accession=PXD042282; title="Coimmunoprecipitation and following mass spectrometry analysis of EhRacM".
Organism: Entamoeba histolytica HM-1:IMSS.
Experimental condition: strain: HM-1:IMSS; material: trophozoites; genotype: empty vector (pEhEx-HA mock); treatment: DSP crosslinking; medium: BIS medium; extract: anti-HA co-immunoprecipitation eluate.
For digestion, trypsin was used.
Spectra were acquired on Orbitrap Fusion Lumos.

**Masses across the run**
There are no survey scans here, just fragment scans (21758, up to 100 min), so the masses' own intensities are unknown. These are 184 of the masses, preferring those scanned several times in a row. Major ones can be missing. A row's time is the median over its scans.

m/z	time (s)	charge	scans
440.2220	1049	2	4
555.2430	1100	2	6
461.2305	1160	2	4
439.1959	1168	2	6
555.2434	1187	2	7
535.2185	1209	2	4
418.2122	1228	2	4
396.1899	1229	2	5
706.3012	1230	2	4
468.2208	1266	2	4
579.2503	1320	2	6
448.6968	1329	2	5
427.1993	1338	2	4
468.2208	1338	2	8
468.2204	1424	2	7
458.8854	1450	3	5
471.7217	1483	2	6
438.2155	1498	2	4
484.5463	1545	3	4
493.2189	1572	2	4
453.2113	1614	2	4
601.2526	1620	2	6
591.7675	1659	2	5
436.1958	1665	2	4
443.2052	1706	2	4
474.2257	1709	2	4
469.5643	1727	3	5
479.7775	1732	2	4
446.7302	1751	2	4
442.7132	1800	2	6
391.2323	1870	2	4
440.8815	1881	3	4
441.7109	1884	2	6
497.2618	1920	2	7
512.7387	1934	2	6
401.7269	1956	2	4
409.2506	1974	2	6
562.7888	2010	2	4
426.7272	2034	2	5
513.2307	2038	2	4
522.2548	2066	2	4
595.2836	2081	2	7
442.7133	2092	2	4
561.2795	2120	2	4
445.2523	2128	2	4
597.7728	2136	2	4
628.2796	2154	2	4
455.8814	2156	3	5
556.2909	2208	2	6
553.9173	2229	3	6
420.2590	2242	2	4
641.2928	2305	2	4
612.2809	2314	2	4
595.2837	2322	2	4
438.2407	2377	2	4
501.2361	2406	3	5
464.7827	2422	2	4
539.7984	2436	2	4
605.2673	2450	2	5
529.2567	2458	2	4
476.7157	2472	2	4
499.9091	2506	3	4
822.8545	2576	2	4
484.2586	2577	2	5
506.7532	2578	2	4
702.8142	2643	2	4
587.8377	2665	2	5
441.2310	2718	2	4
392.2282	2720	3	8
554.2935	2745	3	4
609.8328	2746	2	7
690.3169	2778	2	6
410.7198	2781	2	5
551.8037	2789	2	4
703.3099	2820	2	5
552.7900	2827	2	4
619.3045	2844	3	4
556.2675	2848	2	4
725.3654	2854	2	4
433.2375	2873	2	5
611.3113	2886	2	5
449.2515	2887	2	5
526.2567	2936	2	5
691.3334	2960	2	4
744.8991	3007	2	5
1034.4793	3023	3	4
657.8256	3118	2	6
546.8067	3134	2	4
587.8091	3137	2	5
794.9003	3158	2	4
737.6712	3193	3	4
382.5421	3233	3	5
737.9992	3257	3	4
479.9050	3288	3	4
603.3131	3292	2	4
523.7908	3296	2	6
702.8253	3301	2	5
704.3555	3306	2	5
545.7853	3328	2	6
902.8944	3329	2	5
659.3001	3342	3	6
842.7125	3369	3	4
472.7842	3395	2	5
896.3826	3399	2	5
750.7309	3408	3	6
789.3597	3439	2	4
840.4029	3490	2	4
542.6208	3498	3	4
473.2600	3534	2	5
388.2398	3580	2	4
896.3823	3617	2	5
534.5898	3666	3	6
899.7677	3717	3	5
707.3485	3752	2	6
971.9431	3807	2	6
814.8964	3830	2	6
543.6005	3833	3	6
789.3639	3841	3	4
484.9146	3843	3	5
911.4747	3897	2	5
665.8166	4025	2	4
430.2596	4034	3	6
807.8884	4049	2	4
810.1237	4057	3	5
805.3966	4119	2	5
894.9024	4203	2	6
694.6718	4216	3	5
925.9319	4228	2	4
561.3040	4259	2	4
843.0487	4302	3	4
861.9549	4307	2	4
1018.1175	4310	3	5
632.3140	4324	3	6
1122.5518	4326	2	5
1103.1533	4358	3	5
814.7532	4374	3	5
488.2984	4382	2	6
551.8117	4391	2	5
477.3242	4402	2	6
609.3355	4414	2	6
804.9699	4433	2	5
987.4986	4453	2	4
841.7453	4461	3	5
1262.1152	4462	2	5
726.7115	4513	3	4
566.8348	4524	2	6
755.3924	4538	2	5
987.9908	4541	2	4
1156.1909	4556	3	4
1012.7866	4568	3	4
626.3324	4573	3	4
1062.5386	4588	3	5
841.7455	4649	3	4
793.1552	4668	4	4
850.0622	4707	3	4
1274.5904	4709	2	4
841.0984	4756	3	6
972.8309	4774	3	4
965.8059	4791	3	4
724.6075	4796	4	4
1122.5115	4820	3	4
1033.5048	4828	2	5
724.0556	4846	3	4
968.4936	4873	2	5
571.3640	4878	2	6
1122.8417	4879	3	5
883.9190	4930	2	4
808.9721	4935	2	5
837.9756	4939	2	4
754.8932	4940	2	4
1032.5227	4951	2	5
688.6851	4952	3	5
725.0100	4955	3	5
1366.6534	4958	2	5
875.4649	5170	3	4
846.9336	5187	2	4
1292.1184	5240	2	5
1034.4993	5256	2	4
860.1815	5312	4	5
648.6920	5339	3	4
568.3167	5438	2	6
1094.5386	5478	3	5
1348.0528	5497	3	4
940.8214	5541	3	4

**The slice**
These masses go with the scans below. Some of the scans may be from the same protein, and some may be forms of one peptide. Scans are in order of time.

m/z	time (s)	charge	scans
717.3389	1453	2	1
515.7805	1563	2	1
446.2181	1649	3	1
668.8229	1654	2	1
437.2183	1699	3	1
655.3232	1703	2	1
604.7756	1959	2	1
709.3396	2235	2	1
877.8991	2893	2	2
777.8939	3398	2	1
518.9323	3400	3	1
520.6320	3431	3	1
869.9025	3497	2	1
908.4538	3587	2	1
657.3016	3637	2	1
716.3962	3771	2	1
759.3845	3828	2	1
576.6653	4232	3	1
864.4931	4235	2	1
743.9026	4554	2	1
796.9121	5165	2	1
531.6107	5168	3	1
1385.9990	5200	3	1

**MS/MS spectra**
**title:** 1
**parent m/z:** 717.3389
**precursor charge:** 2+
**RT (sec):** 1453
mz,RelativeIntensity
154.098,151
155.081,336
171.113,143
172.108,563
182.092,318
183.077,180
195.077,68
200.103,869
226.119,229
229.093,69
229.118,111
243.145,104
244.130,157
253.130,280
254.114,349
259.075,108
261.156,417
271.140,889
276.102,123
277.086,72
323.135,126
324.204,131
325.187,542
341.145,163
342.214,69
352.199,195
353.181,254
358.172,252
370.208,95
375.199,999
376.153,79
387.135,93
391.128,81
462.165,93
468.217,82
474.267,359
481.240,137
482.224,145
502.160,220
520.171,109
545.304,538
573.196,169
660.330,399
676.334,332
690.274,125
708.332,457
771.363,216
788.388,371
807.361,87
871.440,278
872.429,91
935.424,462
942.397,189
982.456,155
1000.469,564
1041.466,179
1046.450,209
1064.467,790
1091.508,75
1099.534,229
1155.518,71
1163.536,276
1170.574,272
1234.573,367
Ion assignments: 171.113 is int(AV); 172.108 is a2; 182.092 is b2-H2O; 183.077 is b2-NH3; 200.103 is b2; 229.093 is int(NN); 229.118 is int(VE); 243.145 is a3; 244.130 is y2-NH3; 253.130 is b3-H2O; 254.114 is b3-NH3; 259.075 is int(EM[+15.9949]-H2O); 261.156 is y2; 271.140 is b3; 276.102 is int(M[+15.9949]Q); 277.086 is int(EM[+15.9949]); 342.214 is a4; 352.199 is b4-H2O; 353.181 is b4-NH3; 358.172 is y3-NH3; 370.208 is b4; 375.199 is y3; 376.153 is int(VEM[+15.9949]); 391.128 is int(M[+15.9949]QD); 462.165 is int(M[+15.9949]QDA); 468.217 is y8 2+; 474.267 is y4; 481.240 is b5-H2O; 482.224 is b5-NH3; 520.171 is int(EM[+15.9949]QD); 545.304 is y5; 660.330 is y6; 708.332 is precursor-H2O 2+; 771.363 is y7-NH3; 788.388 is y7; 935.424 is y8; 942.397 is b9-H2O; 1000.469 is y9-CH4SO; 1041.466 is b10-H2O; 1046.450 is y9-H2O; 1064.467 is y9; 1099.534 is y10-CH4SO; 1155.518 is b11-H2O; 1163.536 is y10; 1170.574 is y11-CH4SO; 1234.573 is y11
Leading candidate: QAAVEM[+15.9949]QDAVNNK (confidence 99%)
Protein: Uncharacterized protein (EHI_083620, C4M946)

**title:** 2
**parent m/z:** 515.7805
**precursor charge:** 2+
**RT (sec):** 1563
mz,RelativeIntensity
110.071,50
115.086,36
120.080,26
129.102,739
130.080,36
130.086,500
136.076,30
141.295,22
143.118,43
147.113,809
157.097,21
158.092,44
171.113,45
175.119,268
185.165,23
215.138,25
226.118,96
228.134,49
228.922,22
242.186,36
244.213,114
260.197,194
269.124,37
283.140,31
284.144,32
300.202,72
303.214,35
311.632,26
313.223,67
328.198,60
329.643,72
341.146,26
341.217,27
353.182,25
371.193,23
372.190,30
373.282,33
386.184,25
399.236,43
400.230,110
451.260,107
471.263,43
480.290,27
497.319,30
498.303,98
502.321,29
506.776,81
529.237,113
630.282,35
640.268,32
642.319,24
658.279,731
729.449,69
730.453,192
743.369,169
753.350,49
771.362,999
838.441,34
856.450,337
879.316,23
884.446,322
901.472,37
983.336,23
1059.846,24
Ion assignments: 129.102 is y1-H2O; 130.086 is y1-NH3; 147.113 is y1; 242.186 is y2-H2O; 260.197 is y2; 269.124 is b2-NH3; 329.643 is b5 2+; 373.282 is y3; 386.184 is b6 2+; 451.260 is y7 2+; 502.321 is y4; 506.776 is precursor-H2O 2+; 529.237 is b4; 630.282 is a5; 640.268 is b5-H2O; 658.279 is b5; 743.369 is a6; 753.350 is b6-H2O; 771.362 is b6; 856.450 is a7; 884.446 is b7
Leading candidate: ERNEELIK (confidence 99%)
Protein: Uncharacterized protein (EHI_083620, C4M946)

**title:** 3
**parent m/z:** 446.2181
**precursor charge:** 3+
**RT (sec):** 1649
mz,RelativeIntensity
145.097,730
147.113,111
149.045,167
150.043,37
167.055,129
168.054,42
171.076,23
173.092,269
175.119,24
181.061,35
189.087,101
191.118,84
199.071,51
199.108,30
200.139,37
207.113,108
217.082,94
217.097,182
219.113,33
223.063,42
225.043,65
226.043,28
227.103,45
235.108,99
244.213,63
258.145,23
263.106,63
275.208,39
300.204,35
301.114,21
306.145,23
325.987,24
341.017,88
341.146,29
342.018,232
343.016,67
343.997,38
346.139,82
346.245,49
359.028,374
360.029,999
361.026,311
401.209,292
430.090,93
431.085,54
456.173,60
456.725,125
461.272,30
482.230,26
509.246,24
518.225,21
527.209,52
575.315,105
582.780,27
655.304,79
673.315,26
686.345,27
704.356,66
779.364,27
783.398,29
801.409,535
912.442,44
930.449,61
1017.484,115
Ion assignments: 145.097 is a2; 147.113 is y1; 173.092 is b2; 275.208 is y2; 301.114 is int(NDA); 306.145 is int(AFS); 341.146 is int(PEN); 346.245 is y3; 401.209 is y7 2+; 456.173 is int(PEND); 456.725 is y8-H2O 2+; 461.272 is y4; 509.246 is y9 2+; 518.225 is b5-H2O; 527.209 is int(PENDA); 575.315 is y5; 582.780 is y10 2+; 655.304 is int(PENDAK); 686.345 is y6-H2O; 704.356 is y6; 783.398 is y7-H2O; 801.409 is y7; 912.442 is y8-H2O; 930.449 is y8; 1017.484 is y9
Leading candidate: TAFSEPENDAKK (confidence 99%)
Protein: Uncharacterized protein (EHI_083620, C4M946)

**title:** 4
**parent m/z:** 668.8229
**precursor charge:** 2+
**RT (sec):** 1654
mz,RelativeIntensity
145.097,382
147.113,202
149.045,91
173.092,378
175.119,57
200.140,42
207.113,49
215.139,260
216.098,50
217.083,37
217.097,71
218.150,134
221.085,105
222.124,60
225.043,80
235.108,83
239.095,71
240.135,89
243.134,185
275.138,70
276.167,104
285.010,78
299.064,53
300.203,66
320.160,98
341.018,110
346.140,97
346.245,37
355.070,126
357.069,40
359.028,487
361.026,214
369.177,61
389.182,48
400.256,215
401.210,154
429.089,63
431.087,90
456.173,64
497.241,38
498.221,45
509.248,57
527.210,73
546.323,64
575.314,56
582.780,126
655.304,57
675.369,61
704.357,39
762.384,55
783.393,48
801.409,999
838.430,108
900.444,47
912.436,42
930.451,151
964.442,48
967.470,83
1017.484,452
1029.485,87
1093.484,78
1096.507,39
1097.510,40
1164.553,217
Same neutral mass as scan 3, at another charge and at about the same time. Recurring here: scan 3's y5, y6, y7, y7 2+, y8, y9, y9 2+ and y10 2+.
Ion assignments: 145.097 is a2; 147.113 is y1; 173.092 is b2; 200.140 is int(AK); 207.113 is int(FS-CO); 217.083 is int(SE); 217.097 is int(FS-H2O); 235.108 is int(FS); 320.160 is b3; 346.245 is y3; 389.182 is b4-H2O; 401.210 is y7 2+; 456.173 is int(PEND); 509.248 is y9 2+; 527.210 is int(PENDA); 575.314 is y5; 582.780 is y10 2+; 655.304 is int(PENDAK); 704.357 is y6; 783.393 is y7-H2O; 801.409 is y7; 912.436 is y8-H2O; 930.451 is y8; 1017.484 is y9; 1164.553 is y10
Leading candidate: TAFSEPENDAKK (confidence 95%)
Protein: Uncharacterized protein (EHI_083620, C4M946)

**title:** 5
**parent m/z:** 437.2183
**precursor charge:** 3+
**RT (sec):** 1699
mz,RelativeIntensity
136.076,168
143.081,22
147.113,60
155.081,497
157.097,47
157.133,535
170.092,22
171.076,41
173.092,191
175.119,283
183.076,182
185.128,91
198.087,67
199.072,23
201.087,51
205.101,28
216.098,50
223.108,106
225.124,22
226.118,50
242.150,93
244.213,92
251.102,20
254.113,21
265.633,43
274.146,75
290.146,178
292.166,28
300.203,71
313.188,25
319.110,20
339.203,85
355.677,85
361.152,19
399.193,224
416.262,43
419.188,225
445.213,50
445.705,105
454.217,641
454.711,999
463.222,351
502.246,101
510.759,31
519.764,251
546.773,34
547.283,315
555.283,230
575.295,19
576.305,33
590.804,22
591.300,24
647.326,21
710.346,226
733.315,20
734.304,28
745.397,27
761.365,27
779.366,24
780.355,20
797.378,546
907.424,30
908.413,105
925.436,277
Ion assignments: 136.076 is Imm-Y; 143.081 is int(AA); 157.133 is int(AI-CO); 173.092 is a2; 175.119 is y1; 183.076 is b2-H2O; 185.128 is int(AI); 198.087 is int(QS-H2O); 201.087 is b2; 216.098 is int(QS); 223.108 is int(SY-CO); 242.150 is int(IQ); 251.102 is int(SY); 254.113 is b3-H2O; 265.633 is y4-NH3 2+; 274.146 is y4 2+; 290.146 is y2; 292.166 is int(YK); 313.188 is int(AIQ); 355.677 is y5 2+; 399.193 is y6 2+; 419.188 is y3; 454.217 is y7-H2O 2+; 454.711 is y7-NH3 2+; 463.222 is y7 2+; 519.764 is y8 2+; 546.773 is y9-NH3 2+; 547.283 is y4; 555.283 is y9 2+; 590.804 is y10 2+; 591.300 is y10 2+ 13C; 710.346 is y5; 779.366 is y6-H2O; 780.355 is y6-NH3; 797.378 is y6; 907.424 is y7-H2O; 908.413 is y7-NH3; 925.436 is y7
Leading candidate: EAAIQSYKEDR (confidence 99%)
Protein: Uncharacterized protein (EHI_083620, C4M946)

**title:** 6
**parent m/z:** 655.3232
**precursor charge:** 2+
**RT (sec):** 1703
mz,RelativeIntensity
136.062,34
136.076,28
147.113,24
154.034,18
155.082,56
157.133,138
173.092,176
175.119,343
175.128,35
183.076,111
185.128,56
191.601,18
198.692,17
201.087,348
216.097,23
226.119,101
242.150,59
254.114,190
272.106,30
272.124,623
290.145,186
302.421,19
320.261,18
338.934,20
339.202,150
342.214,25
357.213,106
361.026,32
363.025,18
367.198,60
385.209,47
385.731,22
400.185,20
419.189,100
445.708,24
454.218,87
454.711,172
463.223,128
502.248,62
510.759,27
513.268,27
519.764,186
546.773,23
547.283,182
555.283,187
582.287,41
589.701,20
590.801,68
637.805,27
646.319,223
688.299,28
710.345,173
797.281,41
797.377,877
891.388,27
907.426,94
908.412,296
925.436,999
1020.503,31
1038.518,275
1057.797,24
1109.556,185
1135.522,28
Same neutral mass as scan 5, at another charge and at about the same time. Shared peaks include that scan's y4, y5, y6, y7, y7 2+, y8 2+, y9 2+ and y10 2+.
Ion assignments: 136.076 is Imm-Y; 157.133 is int(AI-CO); 173.092 is a2; 175.119 is y1; 183.076 is b2-H2O; 185.128 is int(AI); 201.087 is b2; 216.097 is int(QS); 242.150 is int(IQ); 254.114 is b3-H2O; 272.124 is b3; 290.145 is y2; 357.213 is a4; 367.198 is b4-H2O; 385.209 is b4; 419.189 is y3; 454.218 is y7-H2O 2+; 454.711 is y7-NH3 2+; 463.223 is y7 2+; 510.759 is b9 2+; 513.268 is b5; 519.764 is y8 2+; 546.773 is y9-NH3 2+; 547.283 is y4; 555.283 is y9 2+; 582.287 is b6-H2O; 590.801 is y10 2+; 646.319 is precursor-H2O 2+; 710.345 is y5; 797.377 is y6; 907.426 is y7-H2O; 908.412 is y7-NH3; 925.436 is y7; 1020.503 is b9; 1038.518 is y8; 1109.556 is y9; 1135.522 is b10
Leading candidate: EAAIQSYKEDR (confidence 99%)
Protein: Uncharacterized protein (EHI_083620, C4M946)

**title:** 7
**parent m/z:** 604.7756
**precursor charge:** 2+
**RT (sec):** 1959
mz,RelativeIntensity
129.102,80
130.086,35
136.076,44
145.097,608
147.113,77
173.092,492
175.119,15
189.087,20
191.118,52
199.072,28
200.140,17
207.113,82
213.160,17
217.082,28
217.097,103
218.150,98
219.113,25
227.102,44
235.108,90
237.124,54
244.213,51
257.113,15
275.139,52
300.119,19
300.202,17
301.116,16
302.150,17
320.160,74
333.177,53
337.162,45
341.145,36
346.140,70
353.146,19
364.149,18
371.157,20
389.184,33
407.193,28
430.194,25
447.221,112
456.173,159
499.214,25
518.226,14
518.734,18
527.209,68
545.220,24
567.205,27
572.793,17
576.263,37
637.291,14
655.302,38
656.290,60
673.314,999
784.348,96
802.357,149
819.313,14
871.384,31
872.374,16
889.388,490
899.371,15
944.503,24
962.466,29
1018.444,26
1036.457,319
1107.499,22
Compared with scan 4, the neutral mass is about 128.09 Da lighter. Shared peaks include that scan's b2, b3 and y1. Moved by the same mass, divided by the ion's charge: that scan's y3 to 218.150 (y2 here), y5 to 447.221 (y4 here), y6 to 576.263 (y5 here), y7 to 673.314 (y6 here), y7 2+ to 337.162 (y6 2+ here).
Ion assignments: 129.102 is y1-H2O; 130.086 is y1-NH3; 145.097 is a2; 147.113 is y1; 173.092 is b2; 189.087 is int(SE-CO); 191.118 is int(AF-CO); 199.072 is int(SE-H2O); 200.140 is y2-H2O; 207.113 is int(FS-CO); 217.082 is int(SE); 217.097 is int(FS-H2O); 218.150 is y2; 219.113 is int(AF); 227.102 is int(EP); 235.108 is int(FS); 301.116 is int(NDA); 302.150 is b3-H2O; 320.160 is b3; 333.177 is y3; 337.162 is y6 2+; 341.145 is int(PEN); 346.140 is int(FSE-H2O); 364.149 is int(FSE); 389.184 is b4-H2O; 407.193 is b4; 430.194 is y4-NH3; 447.221 is y4; 456.173 is int(PEND); 518.226 is b5-H2O; 518.734 is y9 2+; 527.209 is int(PENDA); 576.263 is y5; 655.302 is y6-H2O; 656.290 is y6-NH3; 673.314 is y6; 784.348 is y7-H2O; 802.357 is y7; 871.384 is y8-H2O; 889.388 is y8; 1018.444 is y9-H2O; 1036.457 is y9; 1107.499 is y10
Leading candidate: TAFSEPENDAK (confidence 99%)
Protein: Uncharacterized protein (EHI_083620, C4M946)

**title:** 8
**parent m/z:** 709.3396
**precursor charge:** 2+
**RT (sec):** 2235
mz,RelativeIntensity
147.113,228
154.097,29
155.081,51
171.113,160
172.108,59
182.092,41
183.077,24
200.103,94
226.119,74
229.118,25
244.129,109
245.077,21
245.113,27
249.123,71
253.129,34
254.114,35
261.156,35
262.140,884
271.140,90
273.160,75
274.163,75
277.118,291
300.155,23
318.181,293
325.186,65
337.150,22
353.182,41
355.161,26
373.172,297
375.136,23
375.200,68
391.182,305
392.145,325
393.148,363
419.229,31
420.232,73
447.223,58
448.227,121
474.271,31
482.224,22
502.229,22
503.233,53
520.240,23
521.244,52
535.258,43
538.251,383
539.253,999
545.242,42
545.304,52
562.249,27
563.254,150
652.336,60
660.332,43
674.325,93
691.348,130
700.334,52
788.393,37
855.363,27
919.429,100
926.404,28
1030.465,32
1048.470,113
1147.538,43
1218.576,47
Compared with scan 1, this peptide measures about 16.00 Da lighter. The peaks in common include scan 1's b2, b3, y2, y3, y4, y5, y6 and y7. Moved by the same mass: scan 1's y8 to 919.429, y9 to 1048.470, y10 to 1147.538, y11 to 1218.576.
Ion assignments: 147.113 is y1; 172.108 is a2; 182.092 is b2-H2O; 183.077 is b2-NH3; 200.103 is b2; 244.129 is y2-NH3; 253.129 is b3-H2O; 254.114 is b3-NH3; 261.156 is y2; 271.140 is b3; 300.155 is int(AVE); 353.182 is b4-NH3; 375.136 is int(MQD); 375.200 is y3; 474.271 is y4; 482.224 is b5-NH3; 545.304 is y5; 660.332 is y6; 700.334 is precursor-H2O 2+; 788.393 is y7; 855.363 is b8-H2O; 919.429 is y8; 926.404 is b9-H2O; 1030.465 is y9-H2O; 1048.470 is y9; 1147.538 is y10; 1218.576 is y11
Leading candidate: QAAVEMQDAVNNK (confidence 99%)
Protein: Uncharacterized protein (EHI_083620, C4M946)

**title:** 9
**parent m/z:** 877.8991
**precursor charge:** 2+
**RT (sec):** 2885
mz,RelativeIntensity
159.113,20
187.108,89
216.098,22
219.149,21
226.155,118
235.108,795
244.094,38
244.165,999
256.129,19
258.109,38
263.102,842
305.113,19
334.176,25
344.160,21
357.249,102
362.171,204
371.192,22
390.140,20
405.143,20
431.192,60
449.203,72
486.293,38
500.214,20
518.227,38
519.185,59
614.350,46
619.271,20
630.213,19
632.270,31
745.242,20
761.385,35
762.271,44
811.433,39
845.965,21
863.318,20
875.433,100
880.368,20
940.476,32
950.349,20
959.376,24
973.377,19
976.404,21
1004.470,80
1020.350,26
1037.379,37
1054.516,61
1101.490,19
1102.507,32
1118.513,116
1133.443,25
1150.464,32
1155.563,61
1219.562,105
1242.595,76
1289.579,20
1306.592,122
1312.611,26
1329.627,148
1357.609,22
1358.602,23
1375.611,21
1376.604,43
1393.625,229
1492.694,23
Ion assignments: 159.113 is int(VS-CO); 187.108 is int(VS); 216.098 is int(TN); 226.155 is y2-H2O; 235.108 is a2; 244.094 is int(NE); 244.165 is y2; 258.109 is int(QE); 263.102 is b2; 334.176 is a3; 344.160 is b3-H2O; 357.249 is y3; 362.171 is b3; 371.192 is int(QEI); 405.143 is int(M[+15.9949]QE); 431.192 is b4-H2O; 449.203 is b4; 486.293 is y4; 518.227 is b5-H2O; 519.185 is int(ENM[+15.9949]Q); 614.350 is y5; 619.271 is b6-H2O; 761.385 is y6; 811.433 is y7-CH4SO; 875.433 is y7; 880.368 is b8; 940.476 is y8-CH4SO; 976.404 is b9-H2O; 1004.470 is y8; 1054.516 is y9-CH4SO; 1101.490 is y9-NH3; 1118.513 is y9; 1155.563 is y10-CH4SO; 1219.562 is y10; 1242.595 is y11-CH4SO; 1306.592 is y11; 1329.627 is y12-CH4SO; 1375.611 is y12-H2O; 1376.604 is y12-NH3; 1393.625 is y12; 1492.694 is y13
Leading candidate: DFVSSTNENM[+15.9949]QEIPK (confidence 99%)
Protein: Uncharacterized protein (EHI_083620, C4M946)

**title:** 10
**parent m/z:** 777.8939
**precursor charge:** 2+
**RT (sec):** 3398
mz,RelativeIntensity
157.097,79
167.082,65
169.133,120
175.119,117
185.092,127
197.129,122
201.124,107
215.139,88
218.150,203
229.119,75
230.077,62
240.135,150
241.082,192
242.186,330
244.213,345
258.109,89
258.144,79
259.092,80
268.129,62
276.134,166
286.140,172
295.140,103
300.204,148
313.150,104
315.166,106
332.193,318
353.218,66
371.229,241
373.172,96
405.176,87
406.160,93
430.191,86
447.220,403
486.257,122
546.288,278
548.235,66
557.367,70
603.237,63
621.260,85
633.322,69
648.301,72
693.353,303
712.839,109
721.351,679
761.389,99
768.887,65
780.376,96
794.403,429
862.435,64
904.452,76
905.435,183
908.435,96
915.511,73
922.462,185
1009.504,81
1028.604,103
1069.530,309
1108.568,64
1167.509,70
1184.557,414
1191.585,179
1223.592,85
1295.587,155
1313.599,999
Ion assignments: 201.124 is y2-NH3; 218.150 is y2; 230.077 is int(DN); 240.135 is int(KE-H2O); 242.186 is b2; 258.144 is int(KE); 276.134 is int(FQ); 315.166 is y3-NH3; 332.193 is y3; 353.218 is b3-H2O; 371.229 is b3; 373.172 is int(KED); 430.191 is y4-NH3; 447.220 is y4; 486.257 is b4; 546.288 is y5; 633.322 is b5; 648.301 is y11-H2O 2+; 693.353 is y6; 712.839 is y12-NH3 2+; 721.351 is y12 2+; 761.389 is b6; 768.887 is precursor-H2O 2+; 794.403 is y7; 862.435 is b7; 904.452 is y8-H2O; 905.435 is y8-NH3; 922.462 is y8; 1009.504 is b8; 1069.530 is y9; 1108.568 is b9; 1184.557 is y10; 1223.592 is b10; 1295.587 is y11-H2O; 1313.599 is y11
Leading candidate: IKEDFQTFVDNAK (confidence 99%)
Protein: Uncharacterized protein (EHI_083620, C4M946)

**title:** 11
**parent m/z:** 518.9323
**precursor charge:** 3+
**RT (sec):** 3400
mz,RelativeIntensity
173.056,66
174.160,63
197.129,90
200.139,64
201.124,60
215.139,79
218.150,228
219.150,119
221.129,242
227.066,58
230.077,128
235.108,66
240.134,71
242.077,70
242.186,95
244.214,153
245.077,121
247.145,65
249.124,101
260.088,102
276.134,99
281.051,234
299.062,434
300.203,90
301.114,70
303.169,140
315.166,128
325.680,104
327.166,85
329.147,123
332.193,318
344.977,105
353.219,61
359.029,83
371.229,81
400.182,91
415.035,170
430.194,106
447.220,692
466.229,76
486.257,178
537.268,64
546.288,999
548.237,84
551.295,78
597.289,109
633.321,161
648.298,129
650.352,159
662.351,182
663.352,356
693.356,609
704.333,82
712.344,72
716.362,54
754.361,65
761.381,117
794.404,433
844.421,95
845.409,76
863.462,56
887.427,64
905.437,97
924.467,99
The same neutral mass as scan 10, at another charge and at about the same time. Recurring here: scan 10's b5, b6, y2, y3, y4, y5, y6 and y7.
Ion assignments: 200.139 is y2-H2O; 201.124 is y2-NH3; 218.150 is y2; 219.150 is int(FV-CO); 221.129 is int(TF-CO); 227.066 is int(ED-H2O); 230.077 is int(DN); 242.186 is b2; 245.077 is int(ED); 247.145 is int(FV); 249.124 is int(TF); 276.134 is int(FQ); 301.114 is int(DNA); 315.166 is y3-NH3; 329.147 is int(VDN); 332.193 is y3; 353.219 is b3-H2O; 371.229 is b3; 400.182 is int(VDNA); 430.194 is y4-NH3; 447.220 is y4; 486.257 is b4; 546.288 is y5; 633.321 is b5; 648.298 is y11-H2O 2+; 693.356 is y6; 712.344 is y12-H2O 2+; 761.381 is b6; 794.404 is y7; 844.421 is b7-H2O; 845.409 is b7-NH3; 905.437 is y8-NH3
Leading candidate: IKEDFQTFVDNAK (confidence 99%)
Protein: Uncharacterized protein (EHI_083620, C4M946)
Further peaks fit a co-eluting peptide: GDSLPVFGDK [z=2] - 173.056 is b2; 260.088 is b3; 466.229 is y4; 662.351 is y6; 716.362 is b7

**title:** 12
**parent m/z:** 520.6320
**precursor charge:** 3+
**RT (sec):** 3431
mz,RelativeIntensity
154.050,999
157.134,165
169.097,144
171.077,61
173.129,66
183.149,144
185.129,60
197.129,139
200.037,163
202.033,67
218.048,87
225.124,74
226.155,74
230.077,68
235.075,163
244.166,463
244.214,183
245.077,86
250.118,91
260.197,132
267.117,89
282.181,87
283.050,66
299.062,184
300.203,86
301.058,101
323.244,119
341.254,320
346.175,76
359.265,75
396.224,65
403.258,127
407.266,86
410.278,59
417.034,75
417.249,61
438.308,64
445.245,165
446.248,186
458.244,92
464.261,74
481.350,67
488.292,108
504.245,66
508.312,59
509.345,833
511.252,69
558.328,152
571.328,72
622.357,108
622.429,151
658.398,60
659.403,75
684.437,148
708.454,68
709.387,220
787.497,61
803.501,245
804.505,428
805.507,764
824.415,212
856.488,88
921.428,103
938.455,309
Ion assignments: 260.197 is y2; 282.181 is int(PAI); 323.244 is b3-H2O; 341.254 is b3; 396.224 is int(PAIN); 407.266 is y3; 417.249 is b8-H2O 2+; 438.308 is b4; 481.350 is a5; 508.312 is y4; 509.345 is b5; 511.252 is int(PAIND); 622.357 is y5; 622.429 is b6; 709.387 is y6; 824.415 is y7; 921.428 is y8-NH3; 938.455 is y8
Leading candidate: KLVPAINDSNTFIK (confidence 99%)
Protein: Uncharacterized protein (EHI_083620, C4M946)

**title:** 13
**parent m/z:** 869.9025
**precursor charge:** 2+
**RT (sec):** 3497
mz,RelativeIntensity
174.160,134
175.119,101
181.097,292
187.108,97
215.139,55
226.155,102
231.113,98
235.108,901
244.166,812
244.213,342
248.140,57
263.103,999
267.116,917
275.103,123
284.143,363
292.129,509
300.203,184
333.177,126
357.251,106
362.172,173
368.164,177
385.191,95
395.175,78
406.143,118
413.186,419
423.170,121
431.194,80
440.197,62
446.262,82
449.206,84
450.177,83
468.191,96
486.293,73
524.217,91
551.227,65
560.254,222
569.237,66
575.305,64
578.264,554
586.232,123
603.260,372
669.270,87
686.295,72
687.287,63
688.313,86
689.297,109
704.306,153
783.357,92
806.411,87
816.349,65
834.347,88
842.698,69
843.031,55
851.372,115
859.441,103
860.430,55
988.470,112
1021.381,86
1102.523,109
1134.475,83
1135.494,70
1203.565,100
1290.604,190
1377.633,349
Against scan 9, this peptide measures about 15.99 Da lighter. The peaks in common include scan 9's b2, b3, b4, y2, y3 and y4. Shifted by that mass: scan 9's y7 to 859.441, y8 to 988.470, y9 to 1102.523, y10 to 1203.565, y11 to 1290.604.
Ion assignments: 226.155 is y2-H2O; 235.108 is a2; 244.166 is y2; 263.103 is b2; 357.251 is y3; 362.172 is b3; 431.194 is b4-H2O; 449.206 is b4; 486.293 is y4; 859.441 is y7; 988.470 is y8; 1102.523 is y9; 1203.565 is y10; 1290.604 is y11; 1377.633 is y12
Leading candidate: DFVSSTNENMQEIPK (confidence 99%)
Protein: Uncharacterized protein (EHI_083620, C4M946)

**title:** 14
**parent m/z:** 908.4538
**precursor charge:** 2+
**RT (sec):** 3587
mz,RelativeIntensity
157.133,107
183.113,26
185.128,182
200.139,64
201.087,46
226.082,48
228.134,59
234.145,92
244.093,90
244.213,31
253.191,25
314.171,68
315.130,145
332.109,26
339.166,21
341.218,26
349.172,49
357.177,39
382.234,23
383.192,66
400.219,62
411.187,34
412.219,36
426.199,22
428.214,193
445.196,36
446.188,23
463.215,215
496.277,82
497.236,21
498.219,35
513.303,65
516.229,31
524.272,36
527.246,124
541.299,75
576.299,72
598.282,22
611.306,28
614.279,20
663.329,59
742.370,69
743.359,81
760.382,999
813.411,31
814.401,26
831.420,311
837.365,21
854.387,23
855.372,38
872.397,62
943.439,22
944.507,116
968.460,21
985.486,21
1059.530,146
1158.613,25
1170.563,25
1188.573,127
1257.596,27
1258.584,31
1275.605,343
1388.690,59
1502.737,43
Ion assignments: 157.133 is a2; 185.128 is b2; 200.139 is int(NL-CO); 201.087 is int(AE); 226.082 is int(EN-H2O); 228.134 is int(NL); 234.145 is y2; 244.093 is int(EN); 314.171 is b3; 315.130 is int(AEN); 332.109 is int(SED); 339.166 is int(ENL-H2O); 349.172 is y3; 357.177 is int(ENL); 400.219 is a4; 411.187 is b4-NH3; 412.219 is int(PSIN); 428.214 is b4; 445.196 is int(LSED); 446.188 is y4-NH3; 463.215 is y4; 513.303 is a5; 524.272 is b5-NH3; 527.246 is int(PSIND); 541.299 is b5; 576.299 is y5; 611.306 is b6-NH3; 614.279 is int(PSINDS); 663.329 is y6; 742.370 is y7-H2O; 743.359 is y7-NH3; 760.382 is y7; 813.411 is y8-H2O; 814.401 is y8-NH3; 831.420 is y8; 854.387 is b8-H2O; 855.372 is b8-NH3; 872.397 is b8; 944.507 is y9; 968.460 is b9-NH3; 985.486 is b9; 1059.530 is y10; 1170.563 is y11-H2O; 1188.573 is y11; 1257.596 is y12-H2O; 1258.584 is y12-NH3; 1275.605 is y12; 1388.690 is y13; 1502.737 is y14
Leading candidate: IAENLSEDLAPSINDSK (confidence 99%)
Protein: Uncharacterized protein (EHI_083620, C4M946)

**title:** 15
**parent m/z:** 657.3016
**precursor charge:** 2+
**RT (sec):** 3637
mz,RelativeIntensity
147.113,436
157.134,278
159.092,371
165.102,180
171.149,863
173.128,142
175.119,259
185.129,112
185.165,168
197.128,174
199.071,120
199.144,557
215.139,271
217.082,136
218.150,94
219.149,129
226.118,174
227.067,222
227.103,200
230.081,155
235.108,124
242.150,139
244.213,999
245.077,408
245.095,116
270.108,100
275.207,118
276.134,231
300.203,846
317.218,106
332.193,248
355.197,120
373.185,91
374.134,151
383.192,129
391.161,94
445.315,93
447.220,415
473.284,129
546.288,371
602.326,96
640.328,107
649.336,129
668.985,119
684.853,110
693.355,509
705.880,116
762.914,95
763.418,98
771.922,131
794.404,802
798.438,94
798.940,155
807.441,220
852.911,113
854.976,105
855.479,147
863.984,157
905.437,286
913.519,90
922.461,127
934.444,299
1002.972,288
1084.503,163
Compared with scan 10, this peptide measures about 241.18 Da lighter. Recurring here: scan 10's y2, y3, y4, y5, y6, y7 and y8. Moved by the same mass: scan 10's b4 to 245.077 (b2 here).
Ion assignments: 147.113 is y1; 217.082 is a2; 218.150 is y2; 227.067 is b2-H2O; 245.077 is b2; 332.193 is y3; 374.134 is b3-H2O; 391.161 is int(DFQ); 447.220 is y4; 546.288 is y5; 693.355 is y6; 794.404 is y7; 905.437 is y8-NH3; 922.461 is y8
Leading candidate: EDFQTFVDNAK (confidence 99%)
Protein: Uncharacterized protein (EHI_083620, C4M946)

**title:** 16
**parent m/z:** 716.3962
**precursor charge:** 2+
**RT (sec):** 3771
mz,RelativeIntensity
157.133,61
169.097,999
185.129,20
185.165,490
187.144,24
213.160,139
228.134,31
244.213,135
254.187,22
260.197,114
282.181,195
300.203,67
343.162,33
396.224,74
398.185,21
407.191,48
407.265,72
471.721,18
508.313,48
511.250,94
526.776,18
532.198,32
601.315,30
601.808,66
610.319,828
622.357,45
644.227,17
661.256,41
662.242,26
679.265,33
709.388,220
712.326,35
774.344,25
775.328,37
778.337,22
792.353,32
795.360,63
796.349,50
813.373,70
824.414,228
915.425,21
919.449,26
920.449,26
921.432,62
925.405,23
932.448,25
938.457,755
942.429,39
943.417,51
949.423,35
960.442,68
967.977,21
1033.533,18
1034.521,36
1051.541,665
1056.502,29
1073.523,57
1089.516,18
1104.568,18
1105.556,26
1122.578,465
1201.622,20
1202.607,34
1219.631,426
Compared with scan 12, the neutral mass is about 128.10 Da lighter. Shared peaks include that scan's y2, y3, y4, y5, y6, y7 and y8. Shifted by that mass: that scan's b3 to 213.160 (b2 here).
Ion assignments: 157.133 is int(AI-CO); 169.097 is int(PA); 185.129 is int(AI); 185.165 is a2; 213.160 is b2; 228.134 is int(IN); 260.197 is y2; 282.181 is int(PAI); 343.162 is int(IND); 396.224 is int(PAIN); 407.265 is y3; 508.313 is y4; 511.250 is int(PAIND); 601.315 is y11-H2O 2+; 601.808 is y11-NH3 2+; 610.319 is y11 2+; 622.357 is y5; 709.388 is y6; 824.414 is y7; 920.449 is y8-H2O; 921.432 is y8-NH3; 938.457 is y8; 1033.533 is y9-H2O; 1034.521 is y9-NH3; 1051.541 is y9; 1104.568 is y10-H2O; 1105.556 is y10-NH3; 1122.578 is y10; 1201.622 is y11-H2O; 1202.607 is y11-NH3; 1219.631 is y11
Leading candidate: LVPAINDSNTFIK (confidence 99%)
Protein: Uncharacterized protein (EHI_083620, C4M946)

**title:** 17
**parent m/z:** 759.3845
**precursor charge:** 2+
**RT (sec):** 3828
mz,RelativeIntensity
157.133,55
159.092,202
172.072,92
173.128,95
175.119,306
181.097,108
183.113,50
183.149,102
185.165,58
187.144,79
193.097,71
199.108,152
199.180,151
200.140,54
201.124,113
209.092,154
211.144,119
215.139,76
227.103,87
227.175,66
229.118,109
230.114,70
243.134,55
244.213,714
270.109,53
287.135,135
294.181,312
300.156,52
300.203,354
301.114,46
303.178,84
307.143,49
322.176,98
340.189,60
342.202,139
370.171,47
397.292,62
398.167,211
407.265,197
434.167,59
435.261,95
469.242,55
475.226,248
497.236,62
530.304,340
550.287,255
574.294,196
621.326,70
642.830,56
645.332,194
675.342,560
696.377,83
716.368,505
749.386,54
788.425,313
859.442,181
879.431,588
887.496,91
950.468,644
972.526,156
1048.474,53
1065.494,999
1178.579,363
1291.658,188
Ion assignments: 175.119 is y1; 183.149 is int(PL-CO); 199.108 is a2; 199.180 is int(LL-CO); 201.124 is int(LD-CO); 209.092 is b2-H2O; 211.144 is int(PL); 227.103 is b2; 227.175 is int(LL); 229.118 is int(LD); 300.156 is int(LDA); 301.114 is int(ADN); 303.178 is y2; 322.176 is b3-H2O; 340.189 is b3; 342.202 is int(LLD); 435.261 is b4-H2O; 530.304 is y4; 550.287 is b5-H2O; 621.326 is b6-H2O; 645.332 is y5; 716.368 is y6; 879.431 is y7; 950.468 is y8; 1048.474 is y9-NH3; 1065.494 is y9; 1178.579 is y10; 1291.658 is y11
Leading candidate: EPLLDAYADNIQR (confidence 99%)
Protein: Uncharacterized protein (EHI_083620, C4M946)

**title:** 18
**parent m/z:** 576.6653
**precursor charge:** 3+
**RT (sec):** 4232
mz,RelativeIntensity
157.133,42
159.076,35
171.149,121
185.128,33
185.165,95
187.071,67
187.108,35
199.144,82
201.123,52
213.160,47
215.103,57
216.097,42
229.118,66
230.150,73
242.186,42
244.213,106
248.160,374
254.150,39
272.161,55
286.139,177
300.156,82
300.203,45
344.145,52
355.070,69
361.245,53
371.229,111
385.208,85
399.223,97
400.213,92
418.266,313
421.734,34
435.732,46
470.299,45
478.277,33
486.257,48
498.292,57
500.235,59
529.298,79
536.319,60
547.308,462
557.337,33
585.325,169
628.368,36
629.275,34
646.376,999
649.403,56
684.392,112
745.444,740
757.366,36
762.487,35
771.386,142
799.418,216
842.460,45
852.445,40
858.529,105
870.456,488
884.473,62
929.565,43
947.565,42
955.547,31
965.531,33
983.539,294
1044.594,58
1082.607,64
Ion assignments: 157.133 is int(AL-CO); 159.076 is int(DA-CO); 171.149 is int(VV-CO); 185.128 is int(AL); 185.165 is int(LV-CO); 187.071 is int(DA); 187.108 is int(DV-CO); 199.144 is int(VV); 201.123 is y4-NH3 2+; 213.160 is int(LV); 215.103 is int(DV); 229.118 is int(VE); 230.150 is y2-H2O; 242.186 is b2; 248.160 is y2; 254.150 is int(GIT-H2O); 272.161 is int(GIT); 286.139 is int(VDA); 300.156 is int(DAL); 344.145 is int(EDV); 361.245 is y3; 371.229 is b3; 385.208 is int(VVDA); 399.223 is int(VDAL); 400.213 is b7 2+; 418.266 is y4; 435.732 is b8 2+; 486.257 is b4; 529.298 is y5-H2O; 547.308 is y5; 585.325 is b5; 628.368 is y6-H2O; 646.376 is y6; 684.392 is b6; 745.444 is y7; 799.418 is b7; 842.460 is a8; 852.445 is b8-H2O; 858.529 is y8; 870.456 is b8; 929.565 is y9; 955.547 is a9; 965.531 is b9-H2O; 983.539 is b9; 1044.594 is y10; 1082.607 is b10
Leading candidate: LKEDVVDALVVEGITK (confidence 99%)
Protein: Uncharacterized protein (EHI_083620, C4M946)
Further peaks fit a co-eluting peptide: TNNISDHNALLTIFR [z=3] - 216.097 is b2; 536.319 is y4; 649.403 is y5; 762.487 is y6; 947.565 is y8

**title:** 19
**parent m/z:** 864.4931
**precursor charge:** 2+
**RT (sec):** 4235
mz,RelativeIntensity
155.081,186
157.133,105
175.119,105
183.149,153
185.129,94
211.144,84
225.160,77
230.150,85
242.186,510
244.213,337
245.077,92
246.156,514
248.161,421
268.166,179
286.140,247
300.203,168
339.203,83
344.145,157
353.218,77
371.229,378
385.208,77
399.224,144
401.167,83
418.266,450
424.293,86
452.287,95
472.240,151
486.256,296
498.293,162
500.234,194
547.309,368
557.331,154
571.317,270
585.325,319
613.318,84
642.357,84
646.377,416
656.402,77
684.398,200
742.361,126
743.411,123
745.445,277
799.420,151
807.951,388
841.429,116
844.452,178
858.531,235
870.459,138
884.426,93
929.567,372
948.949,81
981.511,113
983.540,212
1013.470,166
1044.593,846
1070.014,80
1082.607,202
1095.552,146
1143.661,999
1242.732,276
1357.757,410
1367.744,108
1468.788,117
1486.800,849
The same neutral mass as scan 18, at another charge and at about the same time. The peaks in common include that scan's y2, y4, y5, y6, y7, y8, y9 and y10.
Ion assignments: 225.160 is b2-NH3; 230.150 is y2-H2O; 242.186 is b2; 245.077 is int(ED); 248.161 is y2; 286.140 is int(VDA); 344.145 is int(EDV); 353.218 is b3-H2O; 371.229 is b3; 385.208 is int(VVDA); 399.224 is int(VDAL); 418.266 is y4; 472.240 is int(KEDV); 486.256 is b4; 547.309 is y5; 557.331 is a5; 585.325 is b5; 646.377 is y6; 656.402 is a6; 684.398 is b6; 745.445 is y7; 799.420 is b7; 807.951 is y15 2+; 858.531 is y8; 870.459 is b8; 929.567 is y9; 983.540 is b9; 1044.593 is y10; 1082.607 is b10; 1143.661 is y11; 1242.732 is y12; 1357.757 is y13; 1367.744 is b13; 1468.788 is y14-H2O; 1486.800 is y14
Leading candidate: LKEDVVDALVVEGITK (confidence 99%)
Protein: Uncharacterized protein (EHI_083620, C4M946)
Further peaks fit a co-eluting peptide: LAGPLLEEVEESEVNHTTAPIDAR [z=3] - 175.119 is y1; 185.129 is b2; 246.156 is y2; 339.203 is b4; 452.287 is b5; 571.317 is y5; 642.357 is y6; 844.452 is y8; 981.511 is y9; 1095.552 is y10

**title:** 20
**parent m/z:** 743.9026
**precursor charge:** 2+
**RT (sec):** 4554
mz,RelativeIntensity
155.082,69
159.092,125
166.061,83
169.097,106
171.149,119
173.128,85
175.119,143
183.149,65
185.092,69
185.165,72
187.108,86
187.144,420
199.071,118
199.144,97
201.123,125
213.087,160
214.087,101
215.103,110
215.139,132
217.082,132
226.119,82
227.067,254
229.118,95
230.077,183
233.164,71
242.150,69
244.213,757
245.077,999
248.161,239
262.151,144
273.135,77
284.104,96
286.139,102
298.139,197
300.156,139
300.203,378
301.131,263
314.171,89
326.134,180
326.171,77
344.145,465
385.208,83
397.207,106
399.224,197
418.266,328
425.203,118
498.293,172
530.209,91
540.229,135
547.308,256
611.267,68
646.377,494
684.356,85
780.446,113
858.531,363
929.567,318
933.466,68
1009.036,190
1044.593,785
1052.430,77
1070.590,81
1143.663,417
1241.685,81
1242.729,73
Against scan 19, the neutral mass is about 241.18 Da lighter. Recurring here: that scan's y4, y5, y6, y8, y9, y10, y11 and y12. Moved by the same mass: that scan's b4 to 245.077 (b2 here), b5 to 344.145 (b3 here).
Ion assignments: 171.149 is int(VV-CO); 187.108 is int(DV-CO); 187.144 is int(IT-CO); 199.144 is int(VV); 201.123 is int(VE-CO); 215.103 is int(DV); 215.139 is int(IT); 217.082 is a2; 227.067 is b2-H2O; 229.118 is int(VE); 245.077 is b2; 248.161 is y2; 286.139 is int(VDA); 300.156 is int(DAL); 314.171 is int(DVV); 326.134 is b3-H2O; 344.145 is b3; 385.208 is int(VVDA); 399.224 is int(VDAL); 418.266 is y4; 425.203 is b4-H2O; 540.229 is b5-H2O; 547.308 is y5; 611.267 is b6-H2O; 646.377 is y6; 858.531 is y8; 929.567 is y9; 1044.593 is y10; 1143.663 is y11; 1242.729 is y12
Leading candidate: EDVVDALVVEGITK (confidence 99%)
Protein: Uncharacterized protein (EHI_083620, C4M946)

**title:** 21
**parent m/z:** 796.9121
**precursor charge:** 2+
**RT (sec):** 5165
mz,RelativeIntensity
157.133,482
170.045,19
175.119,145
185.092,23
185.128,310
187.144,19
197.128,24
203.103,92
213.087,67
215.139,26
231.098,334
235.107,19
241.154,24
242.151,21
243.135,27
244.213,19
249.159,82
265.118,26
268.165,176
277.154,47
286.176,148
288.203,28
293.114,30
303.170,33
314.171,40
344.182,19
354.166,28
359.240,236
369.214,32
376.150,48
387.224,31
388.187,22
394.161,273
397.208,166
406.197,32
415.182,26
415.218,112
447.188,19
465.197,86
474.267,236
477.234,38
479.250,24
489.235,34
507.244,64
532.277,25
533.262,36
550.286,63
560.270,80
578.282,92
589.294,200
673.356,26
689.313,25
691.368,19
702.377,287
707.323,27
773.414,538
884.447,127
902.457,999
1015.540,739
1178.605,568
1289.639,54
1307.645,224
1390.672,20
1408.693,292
Ion assignments: 157.133 is a2; 175.119 is y1; 185.128 is b2; 187.144 is int(IT-CO); 197.128 is int(IT-H2O); 203.103 is int(TE-CO); 213.087 is int(TE-H2O); 215.139 is int(IT); 231.098 is int(TE); 243.135 is int(IE); 249.159 is int(YI-CO); 265.118 is int(EY-CO); 268.165 is b3-H2O; 277.154 is int(YI); 286.176 is b3; 288.203 is y2; 293.114 is int(EY); 314.171 is int(IEA); 344.182 is int(ITE); 359.240 is y3; 376.150 is int(TEY-H2O); 387.224 is a4; 388.187 is int(EYI-H2O); 394.161 is int(TEY); 397.208 is b4-H2O; 406.197 is int(EYI); 415.182 is int(AIDD); 415.218 is b4; 474.267 is y4; 477.234 is int(YIEA); 507.244 is int(ITEY); 550.286 is a5; 560.270 is b5-H2O; 578.282 is b5; 589.294 is y5; 673.356 is b6-H2O; 691.368 is b6; 702.377 is y6; 773.414 is y7; 884.447 is y8-H2O; 902.457 is y8; 1015.540 is y9; 1178.605 is y10; 1289.639 is y11-H2O; 1307.645 is y11; 1390.672 is y12-H2O; 1408.693 is y12
Leading candidate: AITEYIEAIDDALR (confidence 99%)
Protein: Uncharacterized protein (EHI_083620, C4M946)

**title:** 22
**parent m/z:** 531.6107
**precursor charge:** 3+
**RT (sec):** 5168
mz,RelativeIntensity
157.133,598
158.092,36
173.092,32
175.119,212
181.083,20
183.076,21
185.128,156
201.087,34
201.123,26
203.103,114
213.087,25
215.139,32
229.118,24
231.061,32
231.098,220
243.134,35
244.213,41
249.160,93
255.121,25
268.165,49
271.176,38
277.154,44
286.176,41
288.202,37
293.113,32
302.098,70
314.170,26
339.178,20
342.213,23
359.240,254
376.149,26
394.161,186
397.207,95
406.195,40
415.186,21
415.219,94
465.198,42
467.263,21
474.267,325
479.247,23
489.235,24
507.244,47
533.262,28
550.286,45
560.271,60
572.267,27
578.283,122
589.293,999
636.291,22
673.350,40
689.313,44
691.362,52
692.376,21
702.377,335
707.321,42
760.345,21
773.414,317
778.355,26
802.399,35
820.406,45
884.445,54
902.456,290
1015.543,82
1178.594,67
The same neutral mass as scan 21, in a different charge state and at about the same time. Shared peaks include scan 21's y3, y4, y5, y6, y7, y8, y9 and y10.
Ion assignments: 157.133 is a2; 158.092 is y1-NH3; 173.092 is int(EA-CO); 175.119 is y1; 183.076 is int(EA-H2O); 185.128 is b2; 201.087 is int(EA); 201.123 is int(ID-CO); 203.103 is int(TE-CO); 213.087 is int(TE-H2O); 215.139 is int(IT); 229.118 is int(ID); 231.061 is int(DD); 231.098 is int(TE); 243.134 is int(IE); 249.160 is int(YI-CO); 268.165 is b3-H2O; 271.176 is y2-NH3; 277.154 is int(YI); 286.176 is b3; 288.202 is y2; 293.113 is int(EY); 302.098 is int(DDA); 314.170 is int(IEA); 342.213 is y3-NH3; 359.240 is y3; 376.149 is int(TEY-H2O); 394.161 is int(TEY); 397.207 is b4-H2O; 406.195 is int(EYI); 415.219 is b4; 474.267 is y4; 507.244 is int(ITEY); 550.286 is a5; 560.271 is b5-H2O; 572.267 is y5-NH3; 578.283 is b5; 589.293 is y5; 673.350 is b6-H2O; 691.362 is b6; 702.377 is y6; 773.414 is y7; 802.399 is b7-H2O; 820.406 is b7; 884.445 is y8-H2O; 902.456 is y8; 1015.543 is y9; 1178.594 is y10
Leading candidate: AITEYIEAIDDALR (confidence 99%)
Protein: Uncharacterized protein (EHI_083620, C4M946)

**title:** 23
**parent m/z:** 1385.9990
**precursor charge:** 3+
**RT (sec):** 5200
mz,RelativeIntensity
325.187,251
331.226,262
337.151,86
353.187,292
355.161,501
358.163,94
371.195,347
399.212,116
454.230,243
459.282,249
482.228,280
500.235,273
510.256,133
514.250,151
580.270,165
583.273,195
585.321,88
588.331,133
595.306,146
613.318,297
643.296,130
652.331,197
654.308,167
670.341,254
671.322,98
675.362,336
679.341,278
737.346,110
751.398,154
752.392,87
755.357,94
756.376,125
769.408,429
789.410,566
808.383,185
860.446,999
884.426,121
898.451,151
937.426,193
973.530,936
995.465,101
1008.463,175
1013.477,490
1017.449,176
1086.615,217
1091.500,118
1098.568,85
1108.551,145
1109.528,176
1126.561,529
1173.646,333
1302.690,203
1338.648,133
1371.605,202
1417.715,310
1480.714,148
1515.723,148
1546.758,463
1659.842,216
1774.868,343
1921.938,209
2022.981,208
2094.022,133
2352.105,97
Ion assignments: 325.187 is int(PQV); 337.151 is int(PEQ-H2O); 355.161 is int(PEQ); 358.163 is int(EDI); 371.195 is b3; 454.230 is int(PQVE); 482.228 is b4-H2O; 500.235 is b4; 580.270 is int(PEQPQ); 583.273 is int(PQVEE); 585.321 is a5; 588.331 is y5; 595.306 is b5-H2O; 613.318 is b5; 652.331 is b6-H2O; 654.308 is int(PQVEEA); 670.341 is b6; 675.362 is y6; 679.341 is int(PEQPQV); 751.398 is b7-H2O; 769.408 is b7; 789.410 is y7; 860.446 is y8; 898.451 is b8; 973.530 is y9; 995.465 is b9-H2O; 1013.477 is b9; 1086.615 is y10; 1098.568 is a10; 1108.551 is b10-H2O; 1109.528 is b10-NH3; 1126.561 is b10; 1173.646 is y11; 1302.690 is y12; 1338.648 is y24 2+; 1417.715 is y13; 1480.714 is b13; 1515.723 is y27 2+; 1546.758 is y14; 1659.842 is y15; 1774.868 is y16; 1921.938 is y17; 2022.981 is y18; 2094.022 is y19; 2352.105 is y21
Leading candidate: ELQELGVEDIPEQPQVEEATFDIEDESIIANSEQALK (confidence 99%)
Protein: Uncharacterized protein (EHI_083620, C4M946)

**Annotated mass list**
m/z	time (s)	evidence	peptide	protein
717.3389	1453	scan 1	QAAVEM[+15.9949]QDAVNNK	Uncharacterized protein (C4M946)
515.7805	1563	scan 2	ERNEELIK	Uncharacterized protein (C4M946)
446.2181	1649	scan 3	TAFSEPENDAKK	Uncharacterized protein (C4M946)
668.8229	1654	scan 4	TAFSEPENDAKK	Uncharacterized protein (C4M946)
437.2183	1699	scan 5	EAAIQSYKEDR	Uncharacterized protein (C4M946)
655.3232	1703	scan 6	EAAIQSYKEDR	Uncharacterized protein (C4M946)
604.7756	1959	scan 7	TAFSEPENDAK	Uncharacterized protein (C4M946)
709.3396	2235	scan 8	QAAVEMQDAVNNK	Uncharacterized protein (C4M946)
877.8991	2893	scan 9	DFVSSTNENM[+15.9949]QEIPK	Uncharacterized protein (C4M946)
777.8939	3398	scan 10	IKEDFQTFVDNAK	Uncharacterized protein (C4M946)
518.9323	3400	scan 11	IKEDFQTFVDNAK	Uncharacterized protein (C4M946)
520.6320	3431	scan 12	KLVPAINDSNTFIK	Uncharacterized protein (C4M946)
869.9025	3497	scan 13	DFVSSTNENMQEIPK	Uncharacterized protein (C4M946)
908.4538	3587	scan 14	IAENLSEDLAPSINDSK	Uncharacterized protein (C4M946)
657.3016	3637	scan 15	EDFQTFVDNAK	Uncharacterized protein (C4M946)
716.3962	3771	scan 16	LVPAINDSNTFIK	Uncharacterized protein (C4M946)
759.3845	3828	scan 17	EPLLDAYADNIQR	Uncharacterized protein (C4M946)
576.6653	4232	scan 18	LKEDVVDALVVEGITK	Uncharacterized protein (C4M946)
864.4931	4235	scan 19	LKEDVVDALVVEGITK	Uncharacterized protein (C4M946)
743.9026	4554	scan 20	EDVVDALVVEGITK	Uncharacterized protein (C4M946)
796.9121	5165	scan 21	AITEYIEAIDDALR	Uncharacterized protein (C4M946)
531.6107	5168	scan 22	AITEYIEAIDDALR	Uncharacterized protein (C4M946)
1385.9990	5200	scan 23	ELQELGVEDIPEQPQVEEATFDIEDESIIANSEQALK	Uncharacterized protein (C4M946)

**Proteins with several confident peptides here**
- Scans 1, 2, 3, 4, 5, 6, 7, 8, 9, 10, 11, 12, 13, 14, 15, 16, 17, 18, 19, 20, 21, 22 and 23: 16 peptides of Uncharacterized protein (EHI_083620, C4M946). These scans cover residues 319-333, 357-392, 398-434, 499-515, 537-552, 563-570, 577-589, 621-647 and 661-674 of its 1653 residues.